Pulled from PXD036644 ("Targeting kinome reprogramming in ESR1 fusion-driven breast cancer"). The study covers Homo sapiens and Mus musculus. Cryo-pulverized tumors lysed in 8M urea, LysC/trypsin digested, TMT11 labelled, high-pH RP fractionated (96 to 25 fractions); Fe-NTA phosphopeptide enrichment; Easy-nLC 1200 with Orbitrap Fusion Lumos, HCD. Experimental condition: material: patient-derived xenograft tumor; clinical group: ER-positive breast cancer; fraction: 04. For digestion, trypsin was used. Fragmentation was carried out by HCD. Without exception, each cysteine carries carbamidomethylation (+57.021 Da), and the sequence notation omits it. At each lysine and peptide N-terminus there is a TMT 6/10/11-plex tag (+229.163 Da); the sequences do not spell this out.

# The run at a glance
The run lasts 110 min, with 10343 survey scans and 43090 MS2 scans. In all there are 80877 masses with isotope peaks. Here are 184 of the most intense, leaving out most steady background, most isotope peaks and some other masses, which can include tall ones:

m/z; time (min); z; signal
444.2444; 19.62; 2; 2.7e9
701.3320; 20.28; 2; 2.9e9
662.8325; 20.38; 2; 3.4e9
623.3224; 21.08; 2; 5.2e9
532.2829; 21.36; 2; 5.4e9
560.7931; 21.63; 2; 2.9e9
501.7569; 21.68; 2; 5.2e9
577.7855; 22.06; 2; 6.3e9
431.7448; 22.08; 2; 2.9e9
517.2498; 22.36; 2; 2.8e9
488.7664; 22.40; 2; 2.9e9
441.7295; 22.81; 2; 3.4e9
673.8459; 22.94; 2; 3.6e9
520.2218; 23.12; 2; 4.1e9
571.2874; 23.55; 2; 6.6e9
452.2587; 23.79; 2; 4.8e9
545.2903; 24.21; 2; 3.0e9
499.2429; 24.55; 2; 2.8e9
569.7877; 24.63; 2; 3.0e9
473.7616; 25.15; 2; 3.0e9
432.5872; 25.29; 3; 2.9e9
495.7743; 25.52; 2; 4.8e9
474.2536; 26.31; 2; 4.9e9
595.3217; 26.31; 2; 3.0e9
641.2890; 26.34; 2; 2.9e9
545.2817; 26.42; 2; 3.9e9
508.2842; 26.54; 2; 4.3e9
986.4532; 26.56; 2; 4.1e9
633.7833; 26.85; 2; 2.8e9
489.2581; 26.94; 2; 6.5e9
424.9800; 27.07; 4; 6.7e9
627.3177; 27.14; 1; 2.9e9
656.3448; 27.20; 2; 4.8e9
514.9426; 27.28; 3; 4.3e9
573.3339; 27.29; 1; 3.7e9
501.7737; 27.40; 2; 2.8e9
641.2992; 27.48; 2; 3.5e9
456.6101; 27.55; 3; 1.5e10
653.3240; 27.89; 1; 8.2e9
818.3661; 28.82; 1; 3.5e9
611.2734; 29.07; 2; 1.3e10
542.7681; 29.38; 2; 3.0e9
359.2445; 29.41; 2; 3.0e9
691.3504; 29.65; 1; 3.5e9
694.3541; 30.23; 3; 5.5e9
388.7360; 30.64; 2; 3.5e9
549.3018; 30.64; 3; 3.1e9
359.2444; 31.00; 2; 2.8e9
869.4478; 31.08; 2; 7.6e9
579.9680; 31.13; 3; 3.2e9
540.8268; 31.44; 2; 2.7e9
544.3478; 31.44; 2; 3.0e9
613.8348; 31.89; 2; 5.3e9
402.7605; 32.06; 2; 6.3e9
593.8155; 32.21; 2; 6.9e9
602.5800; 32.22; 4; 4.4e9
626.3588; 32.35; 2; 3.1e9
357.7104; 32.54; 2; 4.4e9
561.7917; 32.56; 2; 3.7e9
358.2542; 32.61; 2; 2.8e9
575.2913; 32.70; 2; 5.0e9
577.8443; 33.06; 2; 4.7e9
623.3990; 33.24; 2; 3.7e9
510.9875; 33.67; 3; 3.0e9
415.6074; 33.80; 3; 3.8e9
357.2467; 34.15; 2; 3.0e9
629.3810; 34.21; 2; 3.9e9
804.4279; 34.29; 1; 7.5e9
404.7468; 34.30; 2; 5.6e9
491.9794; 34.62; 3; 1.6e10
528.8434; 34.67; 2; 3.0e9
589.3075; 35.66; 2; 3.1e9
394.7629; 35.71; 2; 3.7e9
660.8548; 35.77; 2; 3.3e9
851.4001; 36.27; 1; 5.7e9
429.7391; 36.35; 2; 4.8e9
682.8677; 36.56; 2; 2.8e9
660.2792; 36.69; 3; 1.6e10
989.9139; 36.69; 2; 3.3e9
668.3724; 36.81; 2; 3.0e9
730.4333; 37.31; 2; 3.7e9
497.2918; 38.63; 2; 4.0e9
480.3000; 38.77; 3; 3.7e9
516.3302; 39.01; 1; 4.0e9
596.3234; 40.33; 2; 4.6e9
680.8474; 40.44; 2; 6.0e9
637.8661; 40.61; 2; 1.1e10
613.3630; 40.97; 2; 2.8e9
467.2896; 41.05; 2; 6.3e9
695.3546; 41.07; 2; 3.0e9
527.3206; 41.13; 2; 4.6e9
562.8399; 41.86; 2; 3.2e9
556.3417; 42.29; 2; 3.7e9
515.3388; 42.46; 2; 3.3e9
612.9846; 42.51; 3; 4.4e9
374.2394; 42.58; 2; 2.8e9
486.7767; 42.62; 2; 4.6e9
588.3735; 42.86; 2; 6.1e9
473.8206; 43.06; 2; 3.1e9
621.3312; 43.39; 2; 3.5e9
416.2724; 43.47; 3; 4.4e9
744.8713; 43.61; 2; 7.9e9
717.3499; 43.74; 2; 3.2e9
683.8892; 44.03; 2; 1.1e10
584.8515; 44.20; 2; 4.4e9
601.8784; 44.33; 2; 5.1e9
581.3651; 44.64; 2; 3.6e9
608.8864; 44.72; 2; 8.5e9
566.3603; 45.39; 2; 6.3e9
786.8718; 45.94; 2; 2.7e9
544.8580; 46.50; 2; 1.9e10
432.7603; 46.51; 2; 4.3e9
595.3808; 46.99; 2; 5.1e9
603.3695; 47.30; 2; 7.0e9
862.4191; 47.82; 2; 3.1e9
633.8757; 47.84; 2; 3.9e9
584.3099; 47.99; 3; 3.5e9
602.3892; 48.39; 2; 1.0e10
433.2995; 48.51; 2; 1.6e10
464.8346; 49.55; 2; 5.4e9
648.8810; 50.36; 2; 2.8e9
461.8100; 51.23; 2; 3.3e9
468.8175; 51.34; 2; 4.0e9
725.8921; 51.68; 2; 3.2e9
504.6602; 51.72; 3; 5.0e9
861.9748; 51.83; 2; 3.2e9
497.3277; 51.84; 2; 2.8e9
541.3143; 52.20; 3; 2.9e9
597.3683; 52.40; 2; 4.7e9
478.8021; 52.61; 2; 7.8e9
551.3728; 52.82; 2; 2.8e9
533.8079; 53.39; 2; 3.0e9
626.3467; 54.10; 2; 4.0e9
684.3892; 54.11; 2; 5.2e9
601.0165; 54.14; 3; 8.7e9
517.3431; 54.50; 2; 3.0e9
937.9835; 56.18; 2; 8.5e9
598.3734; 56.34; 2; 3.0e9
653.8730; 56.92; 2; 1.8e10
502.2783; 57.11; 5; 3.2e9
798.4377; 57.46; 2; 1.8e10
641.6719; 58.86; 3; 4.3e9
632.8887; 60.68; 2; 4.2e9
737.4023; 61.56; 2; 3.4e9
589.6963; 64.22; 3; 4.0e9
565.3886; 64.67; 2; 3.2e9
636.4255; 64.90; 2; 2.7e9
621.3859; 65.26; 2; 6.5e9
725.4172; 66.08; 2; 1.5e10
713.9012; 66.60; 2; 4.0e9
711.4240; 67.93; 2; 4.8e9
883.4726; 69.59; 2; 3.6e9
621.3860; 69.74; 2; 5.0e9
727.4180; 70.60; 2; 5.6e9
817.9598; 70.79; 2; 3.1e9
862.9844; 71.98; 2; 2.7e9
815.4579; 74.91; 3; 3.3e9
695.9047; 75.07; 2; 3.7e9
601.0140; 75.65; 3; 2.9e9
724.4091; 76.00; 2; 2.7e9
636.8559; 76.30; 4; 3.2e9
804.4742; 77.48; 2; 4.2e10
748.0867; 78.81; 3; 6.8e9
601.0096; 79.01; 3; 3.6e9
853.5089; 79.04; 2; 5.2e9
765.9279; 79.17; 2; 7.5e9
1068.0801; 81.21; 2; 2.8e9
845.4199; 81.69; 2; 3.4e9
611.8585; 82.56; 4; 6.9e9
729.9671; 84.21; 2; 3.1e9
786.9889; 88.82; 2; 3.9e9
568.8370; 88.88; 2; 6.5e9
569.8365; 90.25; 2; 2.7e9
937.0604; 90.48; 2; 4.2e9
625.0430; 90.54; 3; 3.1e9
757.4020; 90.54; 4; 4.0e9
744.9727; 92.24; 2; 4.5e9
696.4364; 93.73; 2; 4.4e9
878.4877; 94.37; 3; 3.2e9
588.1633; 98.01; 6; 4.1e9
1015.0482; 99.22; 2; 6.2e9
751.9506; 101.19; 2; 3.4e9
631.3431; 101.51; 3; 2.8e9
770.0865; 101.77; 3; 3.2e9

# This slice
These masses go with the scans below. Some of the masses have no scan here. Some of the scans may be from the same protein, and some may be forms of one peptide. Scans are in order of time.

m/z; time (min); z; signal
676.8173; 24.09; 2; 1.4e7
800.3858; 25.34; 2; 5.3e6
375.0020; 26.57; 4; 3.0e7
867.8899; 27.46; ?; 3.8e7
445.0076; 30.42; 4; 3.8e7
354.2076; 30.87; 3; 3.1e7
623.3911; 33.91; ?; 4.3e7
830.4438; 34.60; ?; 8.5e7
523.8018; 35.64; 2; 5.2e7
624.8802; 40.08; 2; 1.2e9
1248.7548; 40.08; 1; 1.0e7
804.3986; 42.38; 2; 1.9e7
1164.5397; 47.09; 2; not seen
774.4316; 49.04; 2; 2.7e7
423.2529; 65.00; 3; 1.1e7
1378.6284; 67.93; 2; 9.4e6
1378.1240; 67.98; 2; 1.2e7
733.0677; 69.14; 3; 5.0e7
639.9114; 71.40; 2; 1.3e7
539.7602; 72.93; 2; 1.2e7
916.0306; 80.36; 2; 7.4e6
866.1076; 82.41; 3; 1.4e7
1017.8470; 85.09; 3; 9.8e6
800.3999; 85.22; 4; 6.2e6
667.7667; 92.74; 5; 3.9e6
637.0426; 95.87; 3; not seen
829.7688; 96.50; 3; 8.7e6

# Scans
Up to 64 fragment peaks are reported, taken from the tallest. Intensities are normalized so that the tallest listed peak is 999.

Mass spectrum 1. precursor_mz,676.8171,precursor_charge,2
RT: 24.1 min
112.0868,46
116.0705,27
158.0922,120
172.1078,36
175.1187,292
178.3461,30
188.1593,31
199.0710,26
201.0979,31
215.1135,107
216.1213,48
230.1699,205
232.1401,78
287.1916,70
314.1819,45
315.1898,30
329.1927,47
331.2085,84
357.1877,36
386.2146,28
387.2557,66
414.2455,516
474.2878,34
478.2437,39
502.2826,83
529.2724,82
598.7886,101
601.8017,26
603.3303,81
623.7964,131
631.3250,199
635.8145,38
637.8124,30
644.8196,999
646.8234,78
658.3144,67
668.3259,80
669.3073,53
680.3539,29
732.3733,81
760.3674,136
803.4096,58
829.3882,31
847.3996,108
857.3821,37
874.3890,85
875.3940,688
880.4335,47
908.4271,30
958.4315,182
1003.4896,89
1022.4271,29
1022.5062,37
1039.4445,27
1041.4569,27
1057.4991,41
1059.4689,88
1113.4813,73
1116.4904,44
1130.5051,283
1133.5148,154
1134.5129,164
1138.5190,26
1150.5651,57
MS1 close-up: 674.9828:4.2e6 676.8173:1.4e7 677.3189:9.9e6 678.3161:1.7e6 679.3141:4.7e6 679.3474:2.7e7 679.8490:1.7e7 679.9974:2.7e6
What each peak is: none made
What it could be: no confident match

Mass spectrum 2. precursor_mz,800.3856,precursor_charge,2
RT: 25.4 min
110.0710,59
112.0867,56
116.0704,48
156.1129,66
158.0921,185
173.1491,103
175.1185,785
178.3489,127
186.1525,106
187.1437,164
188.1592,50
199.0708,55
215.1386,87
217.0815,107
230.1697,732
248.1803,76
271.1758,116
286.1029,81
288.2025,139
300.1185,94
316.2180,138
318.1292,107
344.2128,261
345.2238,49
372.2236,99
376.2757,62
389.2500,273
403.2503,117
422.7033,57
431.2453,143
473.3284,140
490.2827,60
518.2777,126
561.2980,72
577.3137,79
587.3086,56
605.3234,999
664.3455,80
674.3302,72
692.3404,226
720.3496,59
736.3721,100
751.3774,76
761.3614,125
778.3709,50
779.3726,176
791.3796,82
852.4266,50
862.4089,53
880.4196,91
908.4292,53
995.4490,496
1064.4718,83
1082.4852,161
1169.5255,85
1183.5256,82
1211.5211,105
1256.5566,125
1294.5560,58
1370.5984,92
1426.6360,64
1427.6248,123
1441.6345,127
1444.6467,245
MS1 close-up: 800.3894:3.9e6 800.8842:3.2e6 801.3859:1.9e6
What each peak is:
mz,ion
112.0867,Imm-R-NH3
158.0921,y(1)-NH3
175.1185,y(1)
187.1437,internal TL-CO
199.0708,internal TD-H2O
215.1386,internal TL
217.0815,internal TD
230.1697,whole tag
271.1758,y(2)-NH3
288.2025,y(2)
300.1185,internal SET-H2O
316.2180,a(1)
318.1292,internal SET
344.2128,b(1)
372.2236,y(3)-NH3
389.2500,y(3)
403.2503,a(2)
431.2453,b(2)
490.2827,a(3)
518.2777,b(3)
605.3234,y(5)
664.3455,a(5)
674.3302,b(5)-H2O
692.3404,b(5)
720.3496,y(6)
751.3774,a(6)
761.3614,b(6)-H2O
779.3726,b(6)
791.3796,precursor-H2O++
852.4266,a(7)
862.4089,b(7)-H2O
880.4196,b(7)
908.4292,y(8)
995.4490,b(8)
1064.4718,b(9)-H2O
1082.4852,b(9)
1169.5255,y(11)
1183.5256,a(10)
1211.5211,b(10)
1256.5566,y(12)
1294.5560,b(11)-H2O
What it could be:
#1 NSSSSSTDSETLR | 99%

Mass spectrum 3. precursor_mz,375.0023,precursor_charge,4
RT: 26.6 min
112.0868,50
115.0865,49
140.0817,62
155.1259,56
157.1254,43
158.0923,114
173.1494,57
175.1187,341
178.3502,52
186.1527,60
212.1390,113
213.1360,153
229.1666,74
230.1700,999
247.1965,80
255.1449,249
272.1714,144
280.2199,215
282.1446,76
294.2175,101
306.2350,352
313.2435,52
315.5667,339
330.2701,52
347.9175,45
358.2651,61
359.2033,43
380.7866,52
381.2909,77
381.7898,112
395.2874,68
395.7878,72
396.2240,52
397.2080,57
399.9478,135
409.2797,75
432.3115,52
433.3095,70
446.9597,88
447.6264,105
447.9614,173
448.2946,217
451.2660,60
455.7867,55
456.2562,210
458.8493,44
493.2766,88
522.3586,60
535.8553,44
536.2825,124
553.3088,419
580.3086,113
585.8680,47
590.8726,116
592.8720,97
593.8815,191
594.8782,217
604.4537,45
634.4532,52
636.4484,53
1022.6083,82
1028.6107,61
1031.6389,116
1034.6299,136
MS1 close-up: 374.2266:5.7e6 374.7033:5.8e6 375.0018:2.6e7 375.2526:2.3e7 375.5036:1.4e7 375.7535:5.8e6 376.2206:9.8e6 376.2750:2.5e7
What each peak is:
mz,ion
112.0868,Imm-R-NH3
158.0923,y(1)-NH3
175.1187,y(1)
230.1700,whole tag
255.1449,y(2)-NH3
272.1714,y(2)
282.1446,internal PPS
294.2175,b(1)++
315.5667,b(2)+++
347.9175,b(3)+++
359.2033,y(3)
409.2797,b(5)+++
455.7867,y(6)++
456.2562,y(4)
536.2825,y(5)-NH3
553.3088,y(5)
What it could be:
#1 KKPPSPR | 90%

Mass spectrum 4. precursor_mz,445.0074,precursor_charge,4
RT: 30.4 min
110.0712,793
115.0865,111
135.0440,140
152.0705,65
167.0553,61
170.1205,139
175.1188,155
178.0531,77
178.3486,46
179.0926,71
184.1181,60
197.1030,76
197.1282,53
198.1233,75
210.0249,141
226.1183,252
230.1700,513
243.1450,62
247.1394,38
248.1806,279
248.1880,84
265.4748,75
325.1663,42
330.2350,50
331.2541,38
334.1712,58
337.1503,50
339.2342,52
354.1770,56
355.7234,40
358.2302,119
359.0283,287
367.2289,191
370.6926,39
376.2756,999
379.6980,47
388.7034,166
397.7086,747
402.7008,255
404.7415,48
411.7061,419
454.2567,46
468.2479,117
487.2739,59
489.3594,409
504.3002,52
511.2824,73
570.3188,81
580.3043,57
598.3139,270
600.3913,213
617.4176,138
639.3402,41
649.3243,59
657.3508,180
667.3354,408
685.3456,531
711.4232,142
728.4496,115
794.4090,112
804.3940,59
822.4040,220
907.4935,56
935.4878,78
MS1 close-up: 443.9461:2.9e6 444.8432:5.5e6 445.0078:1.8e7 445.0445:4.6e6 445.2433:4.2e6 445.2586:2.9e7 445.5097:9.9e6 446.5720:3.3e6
What each peak is:
mz,ion
110.0712,Imm-H
184.1181,b(1)++
198.1233,internal PQ-CO
226.1183,internal PQ
230.1700,whole tag
247.1394,b(3)-H2O++
334.1712,b(5)-H2O++
339.2342,a(1)
354.1770,internal PQQ
367.2289,b(1)
376.2756,y(1)
402.7008,b(6)-H2O++
411.7061,b(6)++
454.2567,b(2)
468.2479,b(7)++
489.3594,y(2)
511.2824,b(3)
570.3188,a(4)
580.3043,b(4)-H2O
598.3139,b(4)
600.3913,y(3)-NH3
617.4176,y(3)
657.3508,a(5)
667.3354,b(5)-H2O
685.3456,b(5)
728.4496,y(4)-NH3
794.4090,a(6)
804.3940,b(6)-H2O
822.4040,b(6)
907.4935,a(7)
935.4878,b(7)
What it could be:
#1 HSGSSHLPQQLK | 99%

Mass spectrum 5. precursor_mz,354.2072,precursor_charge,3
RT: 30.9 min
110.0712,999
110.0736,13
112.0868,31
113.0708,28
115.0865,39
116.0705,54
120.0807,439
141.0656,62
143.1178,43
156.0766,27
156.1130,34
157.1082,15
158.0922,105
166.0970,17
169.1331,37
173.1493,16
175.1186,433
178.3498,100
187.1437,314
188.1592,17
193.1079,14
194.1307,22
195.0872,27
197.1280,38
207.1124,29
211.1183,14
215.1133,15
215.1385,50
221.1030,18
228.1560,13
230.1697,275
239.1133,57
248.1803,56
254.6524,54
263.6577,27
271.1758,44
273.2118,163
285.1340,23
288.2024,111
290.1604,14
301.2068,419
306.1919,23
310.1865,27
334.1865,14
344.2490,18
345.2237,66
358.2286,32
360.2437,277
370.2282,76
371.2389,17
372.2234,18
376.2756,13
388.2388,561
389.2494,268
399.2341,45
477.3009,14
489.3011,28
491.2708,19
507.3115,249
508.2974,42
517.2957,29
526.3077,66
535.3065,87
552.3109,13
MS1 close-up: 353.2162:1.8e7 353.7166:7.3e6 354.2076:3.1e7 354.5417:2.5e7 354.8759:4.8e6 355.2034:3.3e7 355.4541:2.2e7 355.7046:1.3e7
What each peak is:
mz,ion
110.0712,Imm-H
112.0868,Imm-R-NH3
120.0807,Imm-F
157.1082,y(1)-H2O
158.0922,y(1)-NH3
175.1186,y(1)
187.1437,internal TI-CO
197.1280,internal TI-H2O
211.1183,internal HT-CO
215.1385,internal TI
221.1030,internal HT-H2O
230.1697,whole tag
239.1133,internal HT
254.6524,y(4)-H2O++
263.6577,y(4)++
271.1758,y(2)-NH3
273.2118,a(1)
285.1340,internal FH
288.2024,y(2)
301.2068,b(1)
360.2437,a(2)
370.2282,b(2)-H2O
371.2389,y(3)-H2O
372.2234,y(3)-NH3
388.2388,b(2)
389.2494,y(3)
507.3115,a(3)
508.2974,y(4)-H2O
517.2957,b(3)-H2O
526.3077,y(4)
535.3065,b(3)
What it could be:
#1 ASFHTIR | 98%

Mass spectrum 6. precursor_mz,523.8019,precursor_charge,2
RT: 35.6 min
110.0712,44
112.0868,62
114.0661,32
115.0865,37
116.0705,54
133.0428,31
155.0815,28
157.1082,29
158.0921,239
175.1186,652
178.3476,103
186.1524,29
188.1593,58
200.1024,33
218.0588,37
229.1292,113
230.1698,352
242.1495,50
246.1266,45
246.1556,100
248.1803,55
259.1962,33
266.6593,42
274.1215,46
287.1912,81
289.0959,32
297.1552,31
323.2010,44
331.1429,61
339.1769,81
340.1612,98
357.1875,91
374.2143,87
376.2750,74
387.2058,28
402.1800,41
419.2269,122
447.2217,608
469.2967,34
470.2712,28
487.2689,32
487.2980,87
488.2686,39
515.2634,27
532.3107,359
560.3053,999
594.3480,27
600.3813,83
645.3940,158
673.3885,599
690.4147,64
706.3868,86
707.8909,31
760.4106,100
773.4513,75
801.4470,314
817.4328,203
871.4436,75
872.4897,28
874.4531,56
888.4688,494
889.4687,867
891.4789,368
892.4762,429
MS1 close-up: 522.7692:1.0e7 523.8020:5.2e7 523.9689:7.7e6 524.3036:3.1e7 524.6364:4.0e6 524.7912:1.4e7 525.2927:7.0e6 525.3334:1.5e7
What each peak is:
mz,ion
112.0868,Imm-R-NH3
133.0428,Imm-C(cam)
157.1082,y(1)-H2O
158.0921,y(1)-NH3
175.1186,y(1)
200.1024,internal QA
229.1292,y(2)-NH3
230.1698,whole tag
242.1495,internal IQ
246.1266,internal CL-CO
246.1556,y(2)
259.1962,a(1)
274.1215,internal CL
287.1912,b(1)
357.1875,y(3)-NH3
374.2143,y(3)
387.2058,internal CLI
419.2269,a(2)
447.2217,b(2)
470.2712,y(4)-NH3
487.2980,y(4)
515.2634,internal CLIQ
532.3107,a(3)
560.3053,b(3)
600.3813,y(5)
645.3940,a(4)
673.3885,b(4)
760.4106,y(6)
773.4513,a(5)
801.4470,b(5)
872.4897,b(6)
What it could be:
#1 GCLIQAR | 99%

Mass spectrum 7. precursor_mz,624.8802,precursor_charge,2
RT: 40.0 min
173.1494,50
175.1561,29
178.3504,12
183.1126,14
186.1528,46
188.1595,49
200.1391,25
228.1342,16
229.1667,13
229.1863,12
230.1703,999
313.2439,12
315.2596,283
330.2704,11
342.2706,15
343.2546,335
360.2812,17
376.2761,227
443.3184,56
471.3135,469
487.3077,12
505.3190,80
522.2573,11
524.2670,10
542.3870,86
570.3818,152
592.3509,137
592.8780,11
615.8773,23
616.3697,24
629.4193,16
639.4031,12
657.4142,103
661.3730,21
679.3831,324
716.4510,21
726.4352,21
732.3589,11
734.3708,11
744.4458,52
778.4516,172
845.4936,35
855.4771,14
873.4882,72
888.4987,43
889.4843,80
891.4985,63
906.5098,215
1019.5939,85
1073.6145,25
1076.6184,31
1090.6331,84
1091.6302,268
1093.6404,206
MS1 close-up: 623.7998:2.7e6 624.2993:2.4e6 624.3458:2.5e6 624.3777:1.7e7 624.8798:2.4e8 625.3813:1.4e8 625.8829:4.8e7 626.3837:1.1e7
What each peak is:
mz,ion
200.1391,internal QV-CO
228.1342,internal QV
230.1703,whole tag
315.2596,a(1)
343.2546,b(1)
376.2761,y(1)
443.3184,a(2)
471.3135,b(2)
487.3077,y(2)-H2O
505.3190,y(2)
542.3870,a(3)
570.3818,b(3)
592.3509,y(3)
615.8773,precursor-H2O++
616.3697,precursor-NH3++
629.4193,a(4)
639.4031,b(4)-H2O
657.4142,b(4)
661.3730,y(4)-H2O
679.3831,y(4)
716.4510,a(5)
726.4352,b(5)-H2O
744.4458,b(5)
778.4516,y(5)
845.4936,a(6)
855.4771,b(6)-H2O
873.4882,b(6)
888.4987,y(6)-H2O
889.4843,y(6)-NH3
906.5098,y(6)
What it could be:
#1 IQVSSEK | 99%

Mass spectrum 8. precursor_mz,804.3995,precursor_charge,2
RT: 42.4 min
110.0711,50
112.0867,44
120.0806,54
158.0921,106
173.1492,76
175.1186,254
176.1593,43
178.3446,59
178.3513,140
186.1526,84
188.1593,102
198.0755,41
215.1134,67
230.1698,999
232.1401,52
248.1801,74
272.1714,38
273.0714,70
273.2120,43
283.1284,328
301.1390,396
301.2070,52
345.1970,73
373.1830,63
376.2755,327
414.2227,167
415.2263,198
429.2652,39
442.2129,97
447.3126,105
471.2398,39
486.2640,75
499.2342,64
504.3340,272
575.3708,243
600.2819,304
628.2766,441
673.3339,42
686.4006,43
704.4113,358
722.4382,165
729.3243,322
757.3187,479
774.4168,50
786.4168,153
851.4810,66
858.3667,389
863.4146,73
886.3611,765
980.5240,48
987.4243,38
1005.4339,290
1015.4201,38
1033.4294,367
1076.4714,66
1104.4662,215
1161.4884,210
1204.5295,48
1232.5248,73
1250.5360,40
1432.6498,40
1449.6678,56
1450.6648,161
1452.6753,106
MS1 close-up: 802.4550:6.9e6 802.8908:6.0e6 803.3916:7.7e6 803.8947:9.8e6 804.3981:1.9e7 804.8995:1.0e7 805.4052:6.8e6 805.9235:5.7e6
What each peak is:
mz,ion
120.0806,Imm-F
230.1698,whole tag
345.1970,b(1)
376.2755,y(1)
442.2129,b(2)
447.3126,y(2)
471.2398,a(3)
499.2342,b(3)
504.3340,y(3)
575.3708,y(4)
600.2819,a(4)
628.2766,b(4)
722.4382,y(5)
729.3243,a(5)
757.3187,b(5)
851.4810,y(6)
858.3667,a(6)
886.3611,b(6)
980.5240,y(7)
1005.4339,a(7)
1015.4201,b(7)-H2O
1033.4294,b(7)
1076.4714,a(8)
1104.4662,b(8)
1161.4884,b(9)
1204.5295,a(10)
1232.5248,b(10)
What it could be:
#1 DD(-h2o)GEEEFAGAK | 85%

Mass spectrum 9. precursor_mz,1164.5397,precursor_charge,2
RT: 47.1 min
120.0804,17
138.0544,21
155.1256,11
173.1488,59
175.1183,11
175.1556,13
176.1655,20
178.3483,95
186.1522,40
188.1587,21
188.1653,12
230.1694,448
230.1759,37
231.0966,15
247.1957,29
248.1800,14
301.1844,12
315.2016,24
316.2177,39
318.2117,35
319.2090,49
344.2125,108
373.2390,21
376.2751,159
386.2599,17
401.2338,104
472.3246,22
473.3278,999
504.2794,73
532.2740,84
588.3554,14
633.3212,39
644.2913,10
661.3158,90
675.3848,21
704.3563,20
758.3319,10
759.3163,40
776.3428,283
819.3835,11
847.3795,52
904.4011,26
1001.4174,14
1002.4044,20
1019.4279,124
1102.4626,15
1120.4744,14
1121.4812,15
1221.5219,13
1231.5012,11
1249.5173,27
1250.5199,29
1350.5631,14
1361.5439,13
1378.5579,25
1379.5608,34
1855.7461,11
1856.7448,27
What each peak is:
mz,ion
120.0804,Imm-F
230.1694,whole tag
231.0966,internal TE
316.2177,a(1)
344.2125,b(1)
373.2390,a(2)
376.2751,y(1)
401.2338,b(2)
473.3278,y(2)
504.2794,a(3)
532.2740,b(3)
588.3554,y(3)
633.3212,a(4)
644.2913,b(4)-NH3
661.3158,b(4)
675.3848,y(4)
758.3319,b(5)-H2O
759.3163,b(5)-NH3
776.3428,b(5)
819.3835,a(6)
847.3795,b(6)
904.4011,b(7)
1001.4174,b(8)-H2O
1002.4044,b(8)-NH3
1019.4279,b(8)
1102.4626,b(9)-H2O
1120.4744,b(9)
1121.4812,b(9) isotope
1221.5219,a(10)
1231.5012,b(10)-H2O
1249.5173,b(10)
1250.5199,b(10) isotope
1350.5631,a(11)
1361.5439,b(11)-NH3
1378.5579,b(11)
1379.5608,b(11) isotope
1855.7461,b(15)
What it could be:
#1 NGMEDAGDTEEFQSDPK | 99%

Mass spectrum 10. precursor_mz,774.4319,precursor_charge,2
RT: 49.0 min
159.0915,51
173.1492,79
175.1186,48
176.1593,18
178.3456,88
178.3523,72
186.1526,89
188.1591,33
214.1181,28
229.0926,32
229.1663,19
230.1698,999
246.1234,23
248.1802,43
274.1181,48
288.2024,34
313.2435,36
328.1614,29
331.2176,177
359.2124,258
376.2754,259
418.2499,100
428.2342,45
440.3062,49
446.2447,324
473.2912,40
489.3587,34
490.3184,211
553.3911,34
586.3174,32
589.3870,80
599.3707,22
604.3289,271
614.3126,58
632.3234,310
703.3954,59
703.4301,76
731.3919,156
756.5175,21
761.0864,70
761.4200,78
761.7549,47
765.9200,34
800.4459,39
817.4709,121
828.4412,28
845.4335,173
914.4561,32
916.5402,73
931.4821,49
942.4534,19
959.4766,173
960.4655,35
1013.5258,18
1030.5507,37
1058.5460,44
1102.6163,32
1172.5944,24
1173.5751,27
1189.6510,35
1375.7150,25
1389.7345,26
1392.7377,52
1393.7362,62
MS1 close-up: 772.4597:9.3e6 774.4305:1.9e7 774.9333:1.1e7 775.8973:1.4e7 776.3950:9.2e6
What each peak is:
mz,ion
159.0915,Imm-W
214.1181,internal VN
229.0926,internal NN
230.1698,whole tag
246.1234,internal SW-CO
274.1181,internal SW
328.1614,internal VNN
331.2176,a(1)
359.2124,b(1)
376.2754,y(1)
418.2499,a(2)
428.2342,b(2)-H2O
446.2447,b(2)
473.2912,y(2)-NH3
490.3184,y(2)
589.3870,y(3)
604.3289,a(3)
614.3126,b(3)-H2O
632.3234,b(3)
703.3954,a(4)
703.4301,y(4)
731.3919,b(4)
765.9200,precursor-NH3++
800.4459,y(5)-NH3
817.4709,y(5)
845.4335,b(5)
916.5402,y(6)
931.4821,a(6)
942.4534,b(6)-NH3
959.4766,b(6)
1030.5507,a(7)
1058.5460,b(7)
1102.6163,y(7)
1172.5944,b(8)
1189.6510,y(8)
What it could be:
#1 ESWVNNVNK | 99%

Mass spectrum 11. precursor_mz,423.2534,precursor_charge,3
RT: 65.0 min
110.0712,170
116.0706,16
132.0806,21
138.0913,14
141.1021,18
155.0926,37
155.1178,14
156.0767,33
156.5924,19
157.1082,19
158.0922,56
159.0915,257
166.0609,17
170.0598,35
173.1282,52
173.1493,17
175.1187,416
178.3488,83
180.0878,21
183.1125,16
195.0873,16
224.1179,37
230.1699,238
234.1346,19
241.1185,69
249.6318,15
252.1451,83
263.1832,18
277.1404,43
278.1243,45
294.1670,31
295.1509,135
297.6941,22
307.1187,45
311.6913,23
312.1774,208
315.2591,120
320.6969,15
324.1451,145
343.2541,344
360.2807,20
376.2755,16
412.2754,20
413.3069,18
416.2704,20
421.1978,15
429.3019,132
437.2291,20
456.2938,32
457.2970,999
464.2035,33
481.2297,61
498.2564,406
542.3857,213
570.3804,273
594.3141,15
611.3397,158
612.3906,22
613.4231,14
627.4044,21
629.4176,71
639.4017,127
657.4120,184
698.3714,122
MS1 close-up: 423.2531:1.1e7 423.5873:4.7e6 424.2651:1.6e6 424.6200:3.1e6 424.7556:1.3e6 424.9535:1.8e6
What each peak is:
mz,ion
110.0712,Imm-H
156.5924,y(2)++
157.1082,y(1)-H2O
158.0922,y(1)-NH3
159.0915,Imm-W
175.1187,y(1)
230.1699,whole tag
241.1185,y(3)-NH3++
249.6318,y(3)++
294.1670,y(2)-H2O
295.1509,y(2)-NH3
312.1774,y(2)
315.2591,a(1)
324.1451,internal WH
343.2541,b(1)
429.3019,a(2)
437.2291,internal IWH
457.2970,b(2)
481.2297,y(3)-NH3
498.2564,y(3)
542.3857,a(3)
570.3804,b(3)
594.3141,y(4)-NH3
611.3397,y(4)
629.4176,a(4)
639.4017,b(4)-H2O
657.4120,b(4)
698.3714,y(5)
What it could be:
#1 LNLSIWHR | 99%

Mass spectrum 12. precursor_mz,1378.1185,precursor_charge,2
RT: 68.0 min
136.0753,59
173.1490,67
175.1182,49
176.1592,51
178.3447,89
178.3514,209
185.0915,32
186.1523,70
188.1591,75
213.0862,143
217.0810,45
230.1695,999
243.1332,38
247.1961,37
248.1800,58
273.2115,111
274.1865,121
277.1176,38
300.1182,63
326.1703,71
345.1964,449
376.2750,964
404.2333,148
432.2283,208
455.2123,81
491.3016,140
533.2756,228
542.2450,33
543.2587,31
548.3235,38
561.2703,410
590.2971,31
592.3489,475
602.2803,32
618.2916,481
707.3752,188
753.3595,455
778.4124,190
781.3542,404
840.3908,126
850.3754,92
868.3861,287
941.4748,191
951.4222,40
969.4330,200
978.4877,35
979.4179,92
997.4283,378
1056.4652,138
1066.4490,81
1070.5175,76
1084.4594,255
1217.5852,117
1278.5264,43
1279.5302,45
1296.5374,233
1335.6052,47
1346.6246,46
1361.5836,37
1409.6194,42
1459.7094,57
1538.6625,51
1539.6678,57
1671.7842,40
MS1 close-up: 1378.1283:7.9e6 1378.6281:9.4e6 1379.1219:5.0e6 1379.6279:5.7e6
What each peak is:
mz,ion
136.0753,Imm-Y
185.0915,internal SP
213.0862,internal PD
217.0810,internal SE
230.1695,whole tag
243.1332,internal LE
277.1176,internal EF
300.1182,internal SPD
326.1703,internal PDL
345.1964,b(1)
376.2750,y(1)
404.2333,a(2)
432.2283,b(2)
455.2123,internal PDLE
491.3016,y(2)
533.2756,a(3)
543.2587,b(3)-H2O
561.2703,b(3)
590.2971,a(4)
592.3489,y(3)
602.2803,internal PDLEF
618.2916,b(4)
707.3752,y(4)
753.3595,a(5)
778.4124,y(5)
781.3542,b(5)
840.3908,a(6)
850.3754,b(6)-H2O
868.3861,b(6)
941.4748,y(6)
969.4330,a(7)
979.4179,b(7)-H2O
997.4283,b(7)
1056.4652,a(8)
1066.4490,b(8)-H2O
1070.5175,y(7)
1084.4594,b(8)
1217.5852,y(8)
1278.5264,b(10)-H2O
1279.5302,b(10)-H2O isotope
1296.5374,b(10)
1346.6246,y(9)
1409.6194,b(11)
1459.7094,y(10)
1538.6625,b(12)
1539.6678,b(12) isotope
1671.7842,y(12)
What it could be:
#1 DSEGYSESPDLEFEYADTDK | 90%

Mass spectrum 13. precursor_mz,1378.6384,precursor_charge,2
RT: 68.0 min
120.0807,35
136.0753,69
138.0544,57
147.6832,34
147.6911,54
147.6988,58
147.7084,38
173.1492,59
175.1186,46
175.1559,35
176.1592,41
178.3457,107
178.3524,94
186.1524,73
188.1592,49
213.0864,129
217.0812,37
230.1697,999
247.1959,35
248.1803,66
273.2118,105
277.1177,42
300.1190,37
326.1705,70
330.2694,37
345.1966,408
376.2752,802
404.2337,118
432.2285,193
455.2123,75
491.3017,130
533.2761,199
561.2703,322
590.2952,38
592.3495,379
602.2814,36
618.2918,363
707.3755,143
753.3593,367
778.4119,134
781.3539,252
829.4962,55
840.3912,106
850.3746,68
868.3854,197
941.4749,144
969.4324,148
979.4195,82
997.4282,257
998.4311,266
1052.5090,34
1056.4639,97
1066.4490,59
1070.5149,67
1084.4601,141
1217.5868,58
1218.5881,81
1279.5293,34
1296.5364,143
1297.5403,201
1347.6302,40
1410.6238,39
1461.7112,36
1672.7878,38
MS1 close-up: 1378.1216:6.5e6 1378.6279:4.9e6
What each peak is:
mz,ion
120.0807,Imm-F
136.0753,Imm-Y
213.0864,internal PD
217.0812,internal SE
230.1697,whole tag
277.1177,internal EF
300.1190,internal SPD
326.1705,internal PDL
345.1966,b(1)
376.2752,y(1)
404.2337,a(2)
432.2285,b(2)
455.2123,internal PDLE
491.3017,y(2)
533.2761,a(3)
561.2703,b(3)
590.2952,a(4)
592.3495,y(3)
602.2814,internal PDLEF
618.2918,b(4)
707.3755,y(4)
753.3593,a(5)
778.4119,y(5)
781.3539,b(5)
840.3912,a(6)
850.3746,b(6)-H2O
868.3854,b(6)
941.4749,y(6)
969.4324,a(7)
979.4195,b(7)-H2O
997.4282,b(7)
998.4311,b(7) isotope
1052.5090,y(7)-H2O
1056.4639,a(8)
1066.4490,b(8)-H2O
1070.5149,y(7)
1084.4601,b(8)
1217.5868,y(8)
1218.5881,y(8) isotope
1296.5364,b(10)
1297.5403,b(10) isotope
What it could be:
#1 DSEGYSESPDLEFEYADTDK as its M+1 isotope | 90%

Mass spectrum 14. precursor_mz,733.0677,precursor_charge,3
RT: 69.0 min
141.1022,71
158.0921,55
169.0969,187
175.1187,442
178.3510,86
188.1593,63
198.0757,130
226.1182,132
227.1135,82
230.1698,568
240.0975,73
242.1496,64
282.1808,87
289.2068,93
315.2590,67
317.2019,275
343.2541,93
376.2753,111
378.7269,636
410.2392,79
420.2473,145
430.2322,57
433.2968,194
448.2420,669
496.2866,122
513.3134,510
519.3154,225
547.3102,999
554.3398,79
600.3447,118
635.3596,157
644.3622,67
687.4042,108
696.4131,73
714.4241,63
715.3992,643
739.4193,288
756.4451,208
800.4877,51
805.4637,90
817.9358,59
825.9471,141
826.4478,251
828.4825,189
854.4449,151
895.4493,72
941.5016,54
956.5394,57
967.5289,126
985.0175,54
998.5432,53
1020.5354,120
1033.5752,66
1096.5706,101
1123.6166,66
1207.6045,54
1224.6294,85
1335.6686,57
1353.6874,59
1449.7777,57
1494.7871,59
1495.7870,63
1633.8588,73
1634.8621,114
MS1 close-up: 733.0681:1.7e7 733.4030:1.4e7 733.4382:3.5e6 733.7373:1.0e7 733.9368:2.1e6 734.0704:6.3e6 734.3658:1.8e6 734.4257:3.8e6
What each peak is:
mz,ion
141.1022,internal PA-CO
158.0921,y(1)-NH3
169.0969,internal PA
175.1187,y(1)
226.1182,internal PQ
230.1698,whole tag
242.1496,internal LQ
282.1808,internal PAL
289.2068,a(1)
317.2019,b(1)
378.7269,y(6)++
410.2392,internal PALQ
420.2473,a(2)
430.2322,b(2)-H2O
448.2420,b(2)
496.2866,y(4)-NH3
513.3134,y(4)
519.3154,a(3)
547.3102,b(3)
644.3622,b(4)
687.4042,a(5)
715.3992,b(5)
739.4193,y(6)-NH3
756.4451,y(6)
800.4877,a(6)
825.9471,y(14)++
826.4478,y(14)++ isotope
828.4825,b(6)
854.4449,y(7)-NH3
956.5394,b(7)
967.5289,y(8)-NH3
1096.5706,y(9)-NH3
1224.6294,y(10)-NH3
1633.8588,y(14)-NH3
1634.8621,y(14)-NH3 isotope
What it could be:
#1 SMVPALQQELDSRPQLR | 99%

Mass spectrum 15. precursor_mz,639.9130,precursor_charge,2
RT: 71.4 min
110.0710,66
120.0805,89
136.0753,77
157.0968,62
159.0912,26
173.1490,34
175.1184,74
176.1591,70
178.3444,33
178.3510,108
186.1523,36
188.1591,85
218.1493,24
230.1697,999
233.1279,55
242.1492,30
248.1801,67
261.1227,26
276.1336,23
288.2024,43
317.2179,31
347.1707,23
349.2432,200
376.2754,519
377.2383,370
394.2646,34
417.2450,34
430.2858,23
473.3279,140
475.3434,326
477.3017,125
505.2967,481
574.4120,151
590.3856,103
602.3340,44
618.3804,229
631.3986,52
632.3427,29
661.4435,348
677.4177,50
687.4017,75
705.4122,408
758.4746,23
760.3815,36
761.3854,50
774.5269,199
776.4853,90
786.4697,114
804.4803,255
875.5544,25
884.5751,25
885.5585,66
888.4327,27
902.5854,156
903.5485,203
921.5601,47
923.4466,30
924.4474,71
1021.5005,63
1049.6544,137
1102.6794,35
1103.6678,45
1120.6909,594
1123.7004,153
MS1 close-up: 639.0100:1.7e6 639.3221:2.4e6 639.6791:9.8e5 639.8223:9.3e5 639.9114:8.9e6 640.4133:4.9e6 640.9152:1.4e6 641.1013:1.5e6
What each peak is:
mz,ion
120.0805,Imm-F
230.1697,whole tag
242.1492,internal QL
349.2432,a(1)
376.2754,y(1)
377.2383,b(1)
475.3434,y(2)
477.3017,a(2)
505.2967,b(2)
574.4120,y(3)
590.3856,a(3)
618.3804,b(3)
631.3986,precursor-NH3++
661.4435,y(4)
677.4177,a(4)
687.4017,b(4)-H2O
705.4122,b(4)
774.5269,y(5)
776.4853,a(5)
786.4697,b(5)-H2O
804.4803,b(5)
875.5544,a(6)
884.5751,y(6)-H2O
885.5585,y(6)-NH3
902.5854,y(6)
903.5485,b(6)
What it could be:
#1 FQLSVVK | 99%

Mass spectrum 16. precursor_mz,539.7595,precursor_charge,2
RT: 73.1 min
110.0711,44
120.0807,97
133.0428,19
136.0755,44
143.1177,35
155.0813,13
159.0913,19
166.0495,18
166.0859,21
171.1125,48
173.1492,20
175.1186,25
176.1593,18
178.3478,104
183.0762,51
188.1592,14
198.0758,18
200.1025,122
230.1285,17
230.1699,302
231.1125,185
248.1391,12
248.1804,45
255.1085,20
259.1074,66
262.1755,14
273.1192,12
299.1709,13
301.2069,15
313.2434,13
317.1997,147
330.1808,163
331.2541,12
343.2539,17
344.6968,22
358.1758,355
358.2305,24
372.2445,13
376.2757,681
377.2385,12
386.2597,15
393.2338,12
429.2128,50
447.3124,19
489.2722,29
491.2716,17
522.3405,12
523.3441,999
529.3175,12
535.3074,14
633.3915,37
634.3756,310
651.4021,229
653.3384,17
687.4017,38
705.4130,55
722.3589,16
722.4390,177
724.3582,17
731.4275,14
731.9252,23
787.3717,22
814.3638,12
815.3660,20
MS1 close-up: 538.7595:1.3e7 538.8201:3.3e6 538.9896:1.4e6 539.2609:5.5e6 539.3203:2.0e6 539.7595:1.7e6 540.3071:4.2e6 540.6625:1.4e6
What each peak is: none made
What it could be: unknown

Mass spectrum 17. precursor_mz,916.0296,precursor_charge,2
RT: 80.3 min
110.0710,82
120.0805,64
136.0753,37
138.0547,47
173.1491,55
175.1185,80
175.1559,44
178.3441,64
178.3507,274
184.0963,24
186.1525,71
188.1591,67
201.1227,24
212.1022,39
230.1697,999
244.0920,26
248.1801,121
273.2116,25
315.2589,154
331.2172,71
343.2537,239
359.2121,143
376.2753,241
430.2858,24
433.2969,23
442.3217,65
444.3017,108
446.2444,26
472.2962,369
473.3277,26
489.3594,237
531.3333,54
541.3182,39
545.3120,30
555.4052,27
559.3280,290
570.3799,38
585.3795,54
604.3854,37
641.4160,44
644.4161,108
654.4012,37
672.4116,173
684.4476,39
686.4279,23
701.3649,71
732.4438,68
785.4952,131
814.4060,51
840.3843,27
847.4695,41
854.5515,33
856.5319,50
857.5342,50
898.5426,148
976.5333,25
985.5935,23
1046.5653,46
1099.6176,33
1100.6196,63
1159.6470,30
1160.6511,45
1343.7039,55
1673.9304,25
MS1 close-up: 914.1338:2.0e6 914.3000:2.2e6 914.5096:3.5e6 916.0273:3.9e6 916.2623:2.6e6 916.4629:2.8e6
What each peak is:
mz,ion
201.1227,internal SI
230.1697,whole tag
244.0920,internal QD
315.2589,a(1)
343.2537,b(1)
376.2753,y(1)
444.3017,a(2)
472.2962,b(2)
489.3594,y(2)
531.3333,a(3)
541.3182,b(3)-H2O
559.3280,b(3)
604.3854,y(3)
644.4161,a(4)
654.4012,b(4)-H2O
672.4116,b(4)
732.4438,y(4)
785.4952,b(5)
847.4695,y(5)
856.5319,b(6)
857.5342,b(6) isotope
1046.5653,y(7)
1099.6176,b(8)
1159.6470,y(8)
What it could be:
#1 LESILAQDQDLK | 99%

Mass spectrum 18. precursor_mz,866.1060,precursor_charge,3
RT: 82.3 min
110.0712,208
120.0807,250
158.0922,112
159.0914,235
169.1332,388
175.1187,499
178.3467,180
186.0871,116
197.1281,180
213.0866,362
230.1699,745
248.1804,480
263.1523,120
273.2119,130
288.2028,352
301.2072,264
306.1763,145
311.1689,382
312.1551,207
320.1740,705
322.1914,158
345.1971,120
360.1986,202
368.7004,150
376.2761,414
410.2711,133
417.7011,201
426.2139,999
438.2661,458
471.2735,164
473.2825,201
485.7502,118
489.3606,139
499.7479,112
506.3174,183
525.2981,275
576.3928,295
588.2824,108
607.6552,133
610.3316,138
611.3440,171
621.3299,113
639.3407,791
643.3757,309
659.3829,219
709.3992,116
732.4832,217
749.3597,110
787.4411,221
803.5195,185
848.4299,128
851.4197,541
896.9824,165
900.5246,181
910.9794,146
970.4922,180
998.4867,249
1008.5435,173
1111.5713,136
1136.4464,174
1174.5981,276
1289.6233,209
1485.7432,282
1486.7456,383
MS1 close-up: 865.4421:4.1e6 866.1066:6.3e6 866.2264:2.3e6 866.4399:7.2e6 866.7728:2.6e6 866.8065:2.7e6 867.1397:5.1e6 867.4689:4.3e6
What each peak is:
mz,ion
110.0712,Imm-H
120.0807,Imm-F
158.0922,y(1)-NH3
169.1332,internal PV-CO
175.1187,y(1)
186.0871,internal GQ
197.1281,internal PV
213.0866,internal PD
230.1699,whole tag
263.1523,b(3)++
273.2119,a(1)
301.2072,b(1)
311.1689,b(4)-H2O++
312.1551,internal PVD
320.1740,b(4)++
360.1986,y(3)
368.7004,b(5)++
410.2711,a(2)
417.7011,b(6)-NH3++
426.2139,b(6)++
438.2661,b(2)
473.2825,y(4)
499.7479,b(7)++
525.2981,b(3)
611.3440,a(4)
621.3299,b(4)-H2O
639.3407,b(4)
659.3829,y(6)
787.4411,y(7)
851.4197,b(6)
900.5246,y(8)
970.4922,y(17)-H2O++
998.4867,b(7)
1111.5713,b(8)
1174.5981,y(10)
1289.6233,y(11)
1485.7432,y(13)
1486.7456,y(13) isotope
What it could be:
#1 AHSNPDFLPVDNCLQSVLGQR | 99%

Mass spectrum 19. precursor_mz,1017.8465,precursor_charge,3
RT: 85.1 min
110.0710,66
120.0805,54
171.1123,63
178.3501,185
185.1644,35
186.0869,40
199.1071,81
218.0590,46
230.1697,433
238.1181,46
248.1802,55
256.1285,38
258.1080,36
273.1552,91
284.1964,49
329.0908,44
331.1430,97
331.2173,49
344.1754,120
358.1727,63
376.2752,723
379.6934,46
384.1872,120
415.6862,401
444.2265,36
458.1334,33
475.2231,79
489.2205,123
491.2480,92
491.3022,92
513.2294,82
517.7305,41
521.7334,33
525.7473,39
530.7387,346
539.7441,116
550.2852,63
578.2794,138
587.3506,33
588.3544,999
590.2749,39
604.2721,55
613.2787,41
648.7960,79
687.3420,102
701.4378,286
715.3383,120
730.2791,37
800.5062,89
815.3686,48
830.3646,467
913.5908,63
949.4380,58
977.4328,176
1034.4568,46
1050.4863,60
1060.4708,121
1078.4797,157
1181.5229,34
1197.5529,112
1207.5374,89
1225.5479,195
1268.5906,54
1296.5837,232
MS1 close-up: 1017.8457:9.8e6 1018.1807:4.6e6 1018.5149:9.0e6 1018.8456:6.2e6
What each peak is:
mz,ion
110.0710,Imm-H
120.0805,Imm-F
171.1123,internal GL
186.0869,internal GQ
199.1071,internal PT
218.0590,internal CG
230.1697,whole tag
238.1181,internal PTG-H2O
256.1285,internal PTG
258.1080,internal QE
284.1964,internal GLL
331.1430,internal CGL
331.2173,b(1)
358.1727,b(4)++
376.2752,y(1)
384.1872,internal PTGQ
415.6862,b(5)++
444.2265,internal CGLL
489.2205,b(6)++
491.2480,b(2)
491.3022,y(2)
513.2294,internal PTGQE
530.7387,b(7)-H2O++
539.7441,b(7)++
550.2852,a(3)
578.2794,b(3)
588.3544,y(3)
604.2721,b(8)-H2O++
613.2787,b(8)++
648.7960,b(9)++
687.3420,a(4)
701.4378,y(4)
715.3383,b(4)
800.5062,y(5)
830.3646,b(5)
913.5908,y(6)
949.4380,a(6)
977.4328,b(6)
1050.4863,a(7)
1060.4708,b(7)-H2O
1078.4797,b(7)
1197.5529,a(8)
1207.5374,b(8)-H2O
1225.5479,b(8)
1268.5906,a(9)
1296.5837,b(9)
What it could be:
#1 TCSHDFTFAPTGQECGLLVIPDK | 99%

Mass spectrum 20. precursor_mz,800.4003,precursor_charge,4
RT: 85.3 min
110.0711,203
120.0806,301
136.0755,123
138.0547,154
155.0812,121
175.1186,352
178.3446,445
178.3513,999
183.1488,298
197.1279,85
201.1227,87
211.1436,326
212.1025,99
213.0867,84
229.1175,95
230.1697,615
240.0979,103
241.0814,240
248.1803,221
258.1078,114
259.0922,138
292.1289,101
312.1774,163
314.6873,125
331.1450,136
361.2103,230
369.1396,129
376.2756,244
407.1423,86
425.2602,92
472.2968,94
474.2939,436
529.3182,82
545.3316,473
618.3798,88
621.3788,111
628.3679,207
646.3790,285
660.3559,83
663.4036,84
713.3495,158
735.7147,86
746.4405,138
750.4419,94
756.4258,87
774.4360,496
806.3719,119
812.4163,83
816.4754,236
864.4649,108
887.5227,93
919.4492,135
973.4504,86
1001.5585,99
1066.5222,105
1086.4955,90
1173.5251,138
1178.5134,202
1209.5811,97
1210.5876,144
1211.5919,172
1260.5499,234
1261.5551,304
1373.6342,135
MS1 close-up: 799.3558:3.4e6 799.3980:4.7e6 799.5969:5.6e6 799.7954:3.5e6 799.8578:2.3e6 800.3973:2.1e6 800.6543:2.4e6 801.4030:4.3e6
What each peak is:
mz,ion
110.0711,Imm-H
175.1186,y(1)
230.1697,whole tag
312.1774,y(2)
361.2103,b(1)
425.2602,y(3)
474.2939,b(2)
545.3316,b(3)
618.3798,a(4)
628.3679,b(4)-H2O
646.3790,b(4)
713.3495,y(5)
746.4405,a(5)
756.4258,b(5)-H2O
774.4360,b(5)
812.4163,y(6)
887.5227,b(6)
1001.5585,b(7)
1086.4955,y(8)
1173.5251,y(9)
1260.5499,y(10)
1261.5551,y(10) isotope
1373.6342,y(11)
What it could be:
#1 MLATQLNPLVEEEQLSSNCVCQIHR | 99%

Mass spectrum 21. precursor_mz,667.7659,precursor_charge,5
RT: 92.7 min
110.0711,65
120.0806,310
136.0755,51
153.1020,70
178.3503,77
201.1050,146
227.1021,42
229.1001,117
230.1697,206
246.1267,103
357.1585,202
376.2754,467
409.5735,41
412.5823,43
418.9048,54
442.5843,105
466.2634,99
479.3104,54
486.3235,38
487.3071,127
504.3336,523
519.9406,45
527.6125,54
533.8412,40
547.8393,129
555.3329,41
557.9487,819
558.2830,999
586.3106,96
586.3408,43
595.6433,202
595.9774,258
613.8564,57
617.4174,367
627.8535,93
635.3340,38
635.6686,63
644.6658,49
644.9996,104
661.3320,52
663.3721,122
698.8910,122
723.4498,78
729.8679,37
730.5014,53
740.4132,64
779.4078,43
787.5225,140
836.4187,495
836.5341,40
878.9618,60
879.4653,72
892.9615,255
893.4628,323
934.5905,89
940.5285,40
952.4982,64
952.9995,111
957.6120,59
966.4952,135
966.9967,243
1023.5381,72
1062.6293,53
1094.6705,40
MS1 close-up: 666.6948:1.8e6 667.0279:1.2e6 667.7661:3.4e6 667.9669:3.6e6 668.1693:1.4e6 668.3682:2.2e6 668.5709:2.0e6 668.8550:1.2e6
What each peak is:
mz,ion
110.0711,Imm-H
120.0806,Imm-F
201.1050,internal PM-CO
229.1001,internal PM
230.1697,whole tag
357.1585,internal PMQ
376.2754,y(1)
418.9048,b(7)+++
442.5843,b(8)+++
466.2634,b(9)+++
479.3104,b(5)++
486.3235,y(2)-H2O
487.3071,y(2)-NH3
504.3336,y(2)
547.8393,b(6)++
557.9487,b(11)+++
558.2830,b(11)+++ isotope
595.6433,b(12)+++
595.9774,b(12)+++ isotope
617.4174,y(3)
627.8535,b(7)++
644.6658,b(13)+++
644.9996,b(13)+++ isotope
663.3721,b(8)++
698.8910,b(9)++
730.5014,y(4)
787.5225,y(5)
836.4187,b(11)++
892.9615,b(12)++
893.4628,b(12)++ isotope
934.5905,y(6)
957.6120,b(5)
966.4952,b(13)++
966.9967,b(13)++ isotope
1094.6705,b(6)
What it could be:
#1 KVEAAHCAACDLFIPMQFGIIQK | 99%

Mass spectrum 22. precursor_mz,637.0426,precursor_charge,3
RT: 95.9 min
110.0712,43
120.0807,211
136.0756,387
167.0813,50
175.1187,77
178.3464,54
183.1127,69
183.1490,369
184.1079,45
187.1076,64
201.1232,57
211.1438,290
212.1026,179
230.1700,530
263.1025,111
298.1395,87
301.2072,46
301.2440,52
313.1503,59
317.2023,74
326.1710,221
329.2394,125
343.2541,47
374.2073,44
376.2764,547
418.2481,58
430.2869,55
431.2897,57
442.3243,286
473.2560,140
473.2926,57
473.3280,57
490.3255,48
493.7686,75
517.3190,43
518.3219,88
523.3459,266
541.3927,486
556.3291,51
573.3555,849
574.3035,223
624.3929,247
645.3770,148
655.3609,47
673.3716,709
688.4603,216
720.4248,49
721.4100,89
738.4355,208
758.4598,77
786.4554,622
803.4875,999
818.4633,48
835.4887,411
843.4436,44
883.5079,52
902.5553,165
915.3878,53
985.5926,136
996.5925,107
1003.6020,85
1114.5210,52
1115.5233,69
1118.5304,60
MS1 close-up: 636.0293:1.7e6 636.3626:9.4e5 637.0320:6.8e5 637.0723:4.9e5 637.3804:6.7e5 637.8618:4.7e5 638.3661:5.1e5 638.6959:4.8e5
What each peak is:
mz,ion
120.0807,Imm-F
183.1127,internal VT-H2O
184.1079,internal PN-CO
201.1232,internal VT
212.1026,internal PN
230.1700,whole tag
263.1025,internal FD
301.2440,a(1)
313.1503,internal PNT
329.2394,b(1)
376.2764,y(1)
418.2481,y(5)++
442.3243,b(2)
523.3459,y(2)
541.3927,b(3)
624.3929,y(3)
688.4603,b(4)
720.4248,y(4)-H2O
721.4100,y(4)-NH3
738.4355,y(4)
803.4875,b(5)
818.4633,y(5)-NH3
835.4887,y(5)
902.5553,b(6)
985.5926,b(7)-H2O
1003.6020,b(7)
What it could be:
#1 VLVFDVTAPNTFK | 99%

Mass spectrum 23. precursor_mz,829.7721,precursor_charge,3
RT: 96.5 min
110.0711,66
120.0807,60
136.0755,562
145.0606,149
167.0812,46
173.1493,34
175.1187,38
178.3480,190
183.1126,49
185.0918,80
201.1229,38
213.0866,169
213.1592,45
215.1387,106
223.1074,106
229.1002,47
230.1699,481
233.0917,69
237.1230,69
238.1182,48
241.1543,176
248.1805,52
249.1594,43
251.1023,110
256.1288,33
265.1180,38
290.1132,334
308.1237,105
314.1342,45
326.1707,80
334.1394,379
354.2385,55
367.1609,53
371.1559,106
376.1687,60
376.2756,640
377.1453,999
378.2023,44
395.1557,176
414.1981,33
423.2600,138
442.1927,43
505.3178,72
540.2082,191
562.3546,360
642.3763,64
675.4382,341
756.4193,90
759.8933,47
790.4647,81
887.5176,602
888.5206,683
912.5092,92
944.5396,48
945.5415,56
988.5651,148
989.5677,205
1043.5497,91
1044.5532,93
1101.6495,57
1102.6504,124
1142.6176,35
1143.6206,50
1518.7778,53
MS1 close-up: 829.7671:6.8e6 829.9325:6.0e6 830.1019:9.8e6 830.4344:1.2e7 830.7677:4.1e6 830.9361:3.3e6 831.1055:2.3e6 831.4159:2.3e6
What each peak is: none made
What it could be: not identified

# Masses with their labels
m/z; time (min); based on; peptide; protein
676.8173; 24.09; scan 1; not assigned; -
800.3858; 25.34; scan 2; NSSSSSTDSETLR; SYTL2
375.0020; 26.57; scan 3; KKPPSPR; -
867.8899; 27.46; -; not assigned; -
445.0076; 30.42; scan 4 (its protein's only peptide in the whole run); HSGSSHLPQQLK; TLE5 (rests on one peptide)
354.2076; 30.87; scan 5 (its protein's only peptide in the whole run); ASFHTIR; EAF1 (rests on one peptide)
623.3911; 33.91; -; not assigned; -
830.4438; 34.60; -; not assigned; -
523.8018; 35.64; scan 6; GCLIQAR; C2CD5
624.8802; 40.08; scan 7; IQVSSEK; CCAR2
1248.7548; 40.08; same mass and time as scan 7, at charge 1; IQVSSEK; CCAR2
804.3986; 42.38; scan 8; DD(-h2o)GEEEFAGAK; CCAR2
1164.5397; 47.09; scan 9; NGMEDAGDTEEFQSDPK; SYTL2
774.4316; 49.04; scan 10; ESWVNNVNK; SYTL2
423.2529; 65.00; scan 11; LNLSIWHR; SYTL2
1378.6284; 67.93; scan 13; DSEGYSESPDLEFEYADTDK as its M+1 isotope; STRIP1
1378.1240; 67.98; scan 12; DSEGYSESPDLEFEYADTDK; STRIP1
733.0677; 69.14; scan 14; SMVPALQQELDSRPQLR; ISOC2
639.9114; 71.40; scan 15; FQLSVVK; CCAR2
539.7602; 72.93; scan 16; not assigned; -
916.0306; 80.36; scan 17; LESILAQDQDLK; DDX10
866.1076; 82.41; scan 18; AHSNPDFLPVDNCLQSVLGQR; STRIP1
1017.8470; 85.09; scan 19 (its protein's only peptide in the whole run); TCSHDFTFAPTGQECGLLVIPDK; NSUN3 (rests on one peptide)
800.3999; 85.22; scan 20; MLATQLNPLVEEEQLSSNCVCQIHR; RPA1
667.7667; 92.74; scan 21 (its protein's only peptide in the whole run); KVEAAHCAACDLFIPMQFGIIQK; AKAP8L (rests on one peptide)
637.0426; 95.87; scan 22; VLVFDVTAPNTFK; RAB7A
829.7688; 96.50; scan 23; not assigned; -

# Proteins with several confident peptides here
- Scans 2, 9, 10 and 11: 4 peptides of Synaptotagmin-like protein 2 (SYTL2, Q9HCH5, Homo sapiens). These scans cover residues 97-105, 276-288, 366-382 and 714-721 of its 934 residues.
- Scans 7, 8 and 15: 3 peptides of Cell cycle and apoptosis regulator protein 2 (CCAR2, Q8N163, Homo sapiens). These scans cover residues 78-84, 281-287 and 657-667 of its 923 residues.
- Scans 12, 13 and 18: 2 peptides of Striatin-interacting protein 1 (STRIP1, Q5VSL9, Homo sapiens). These scans cover residues 58-77 and 786-806 of its 837 residues.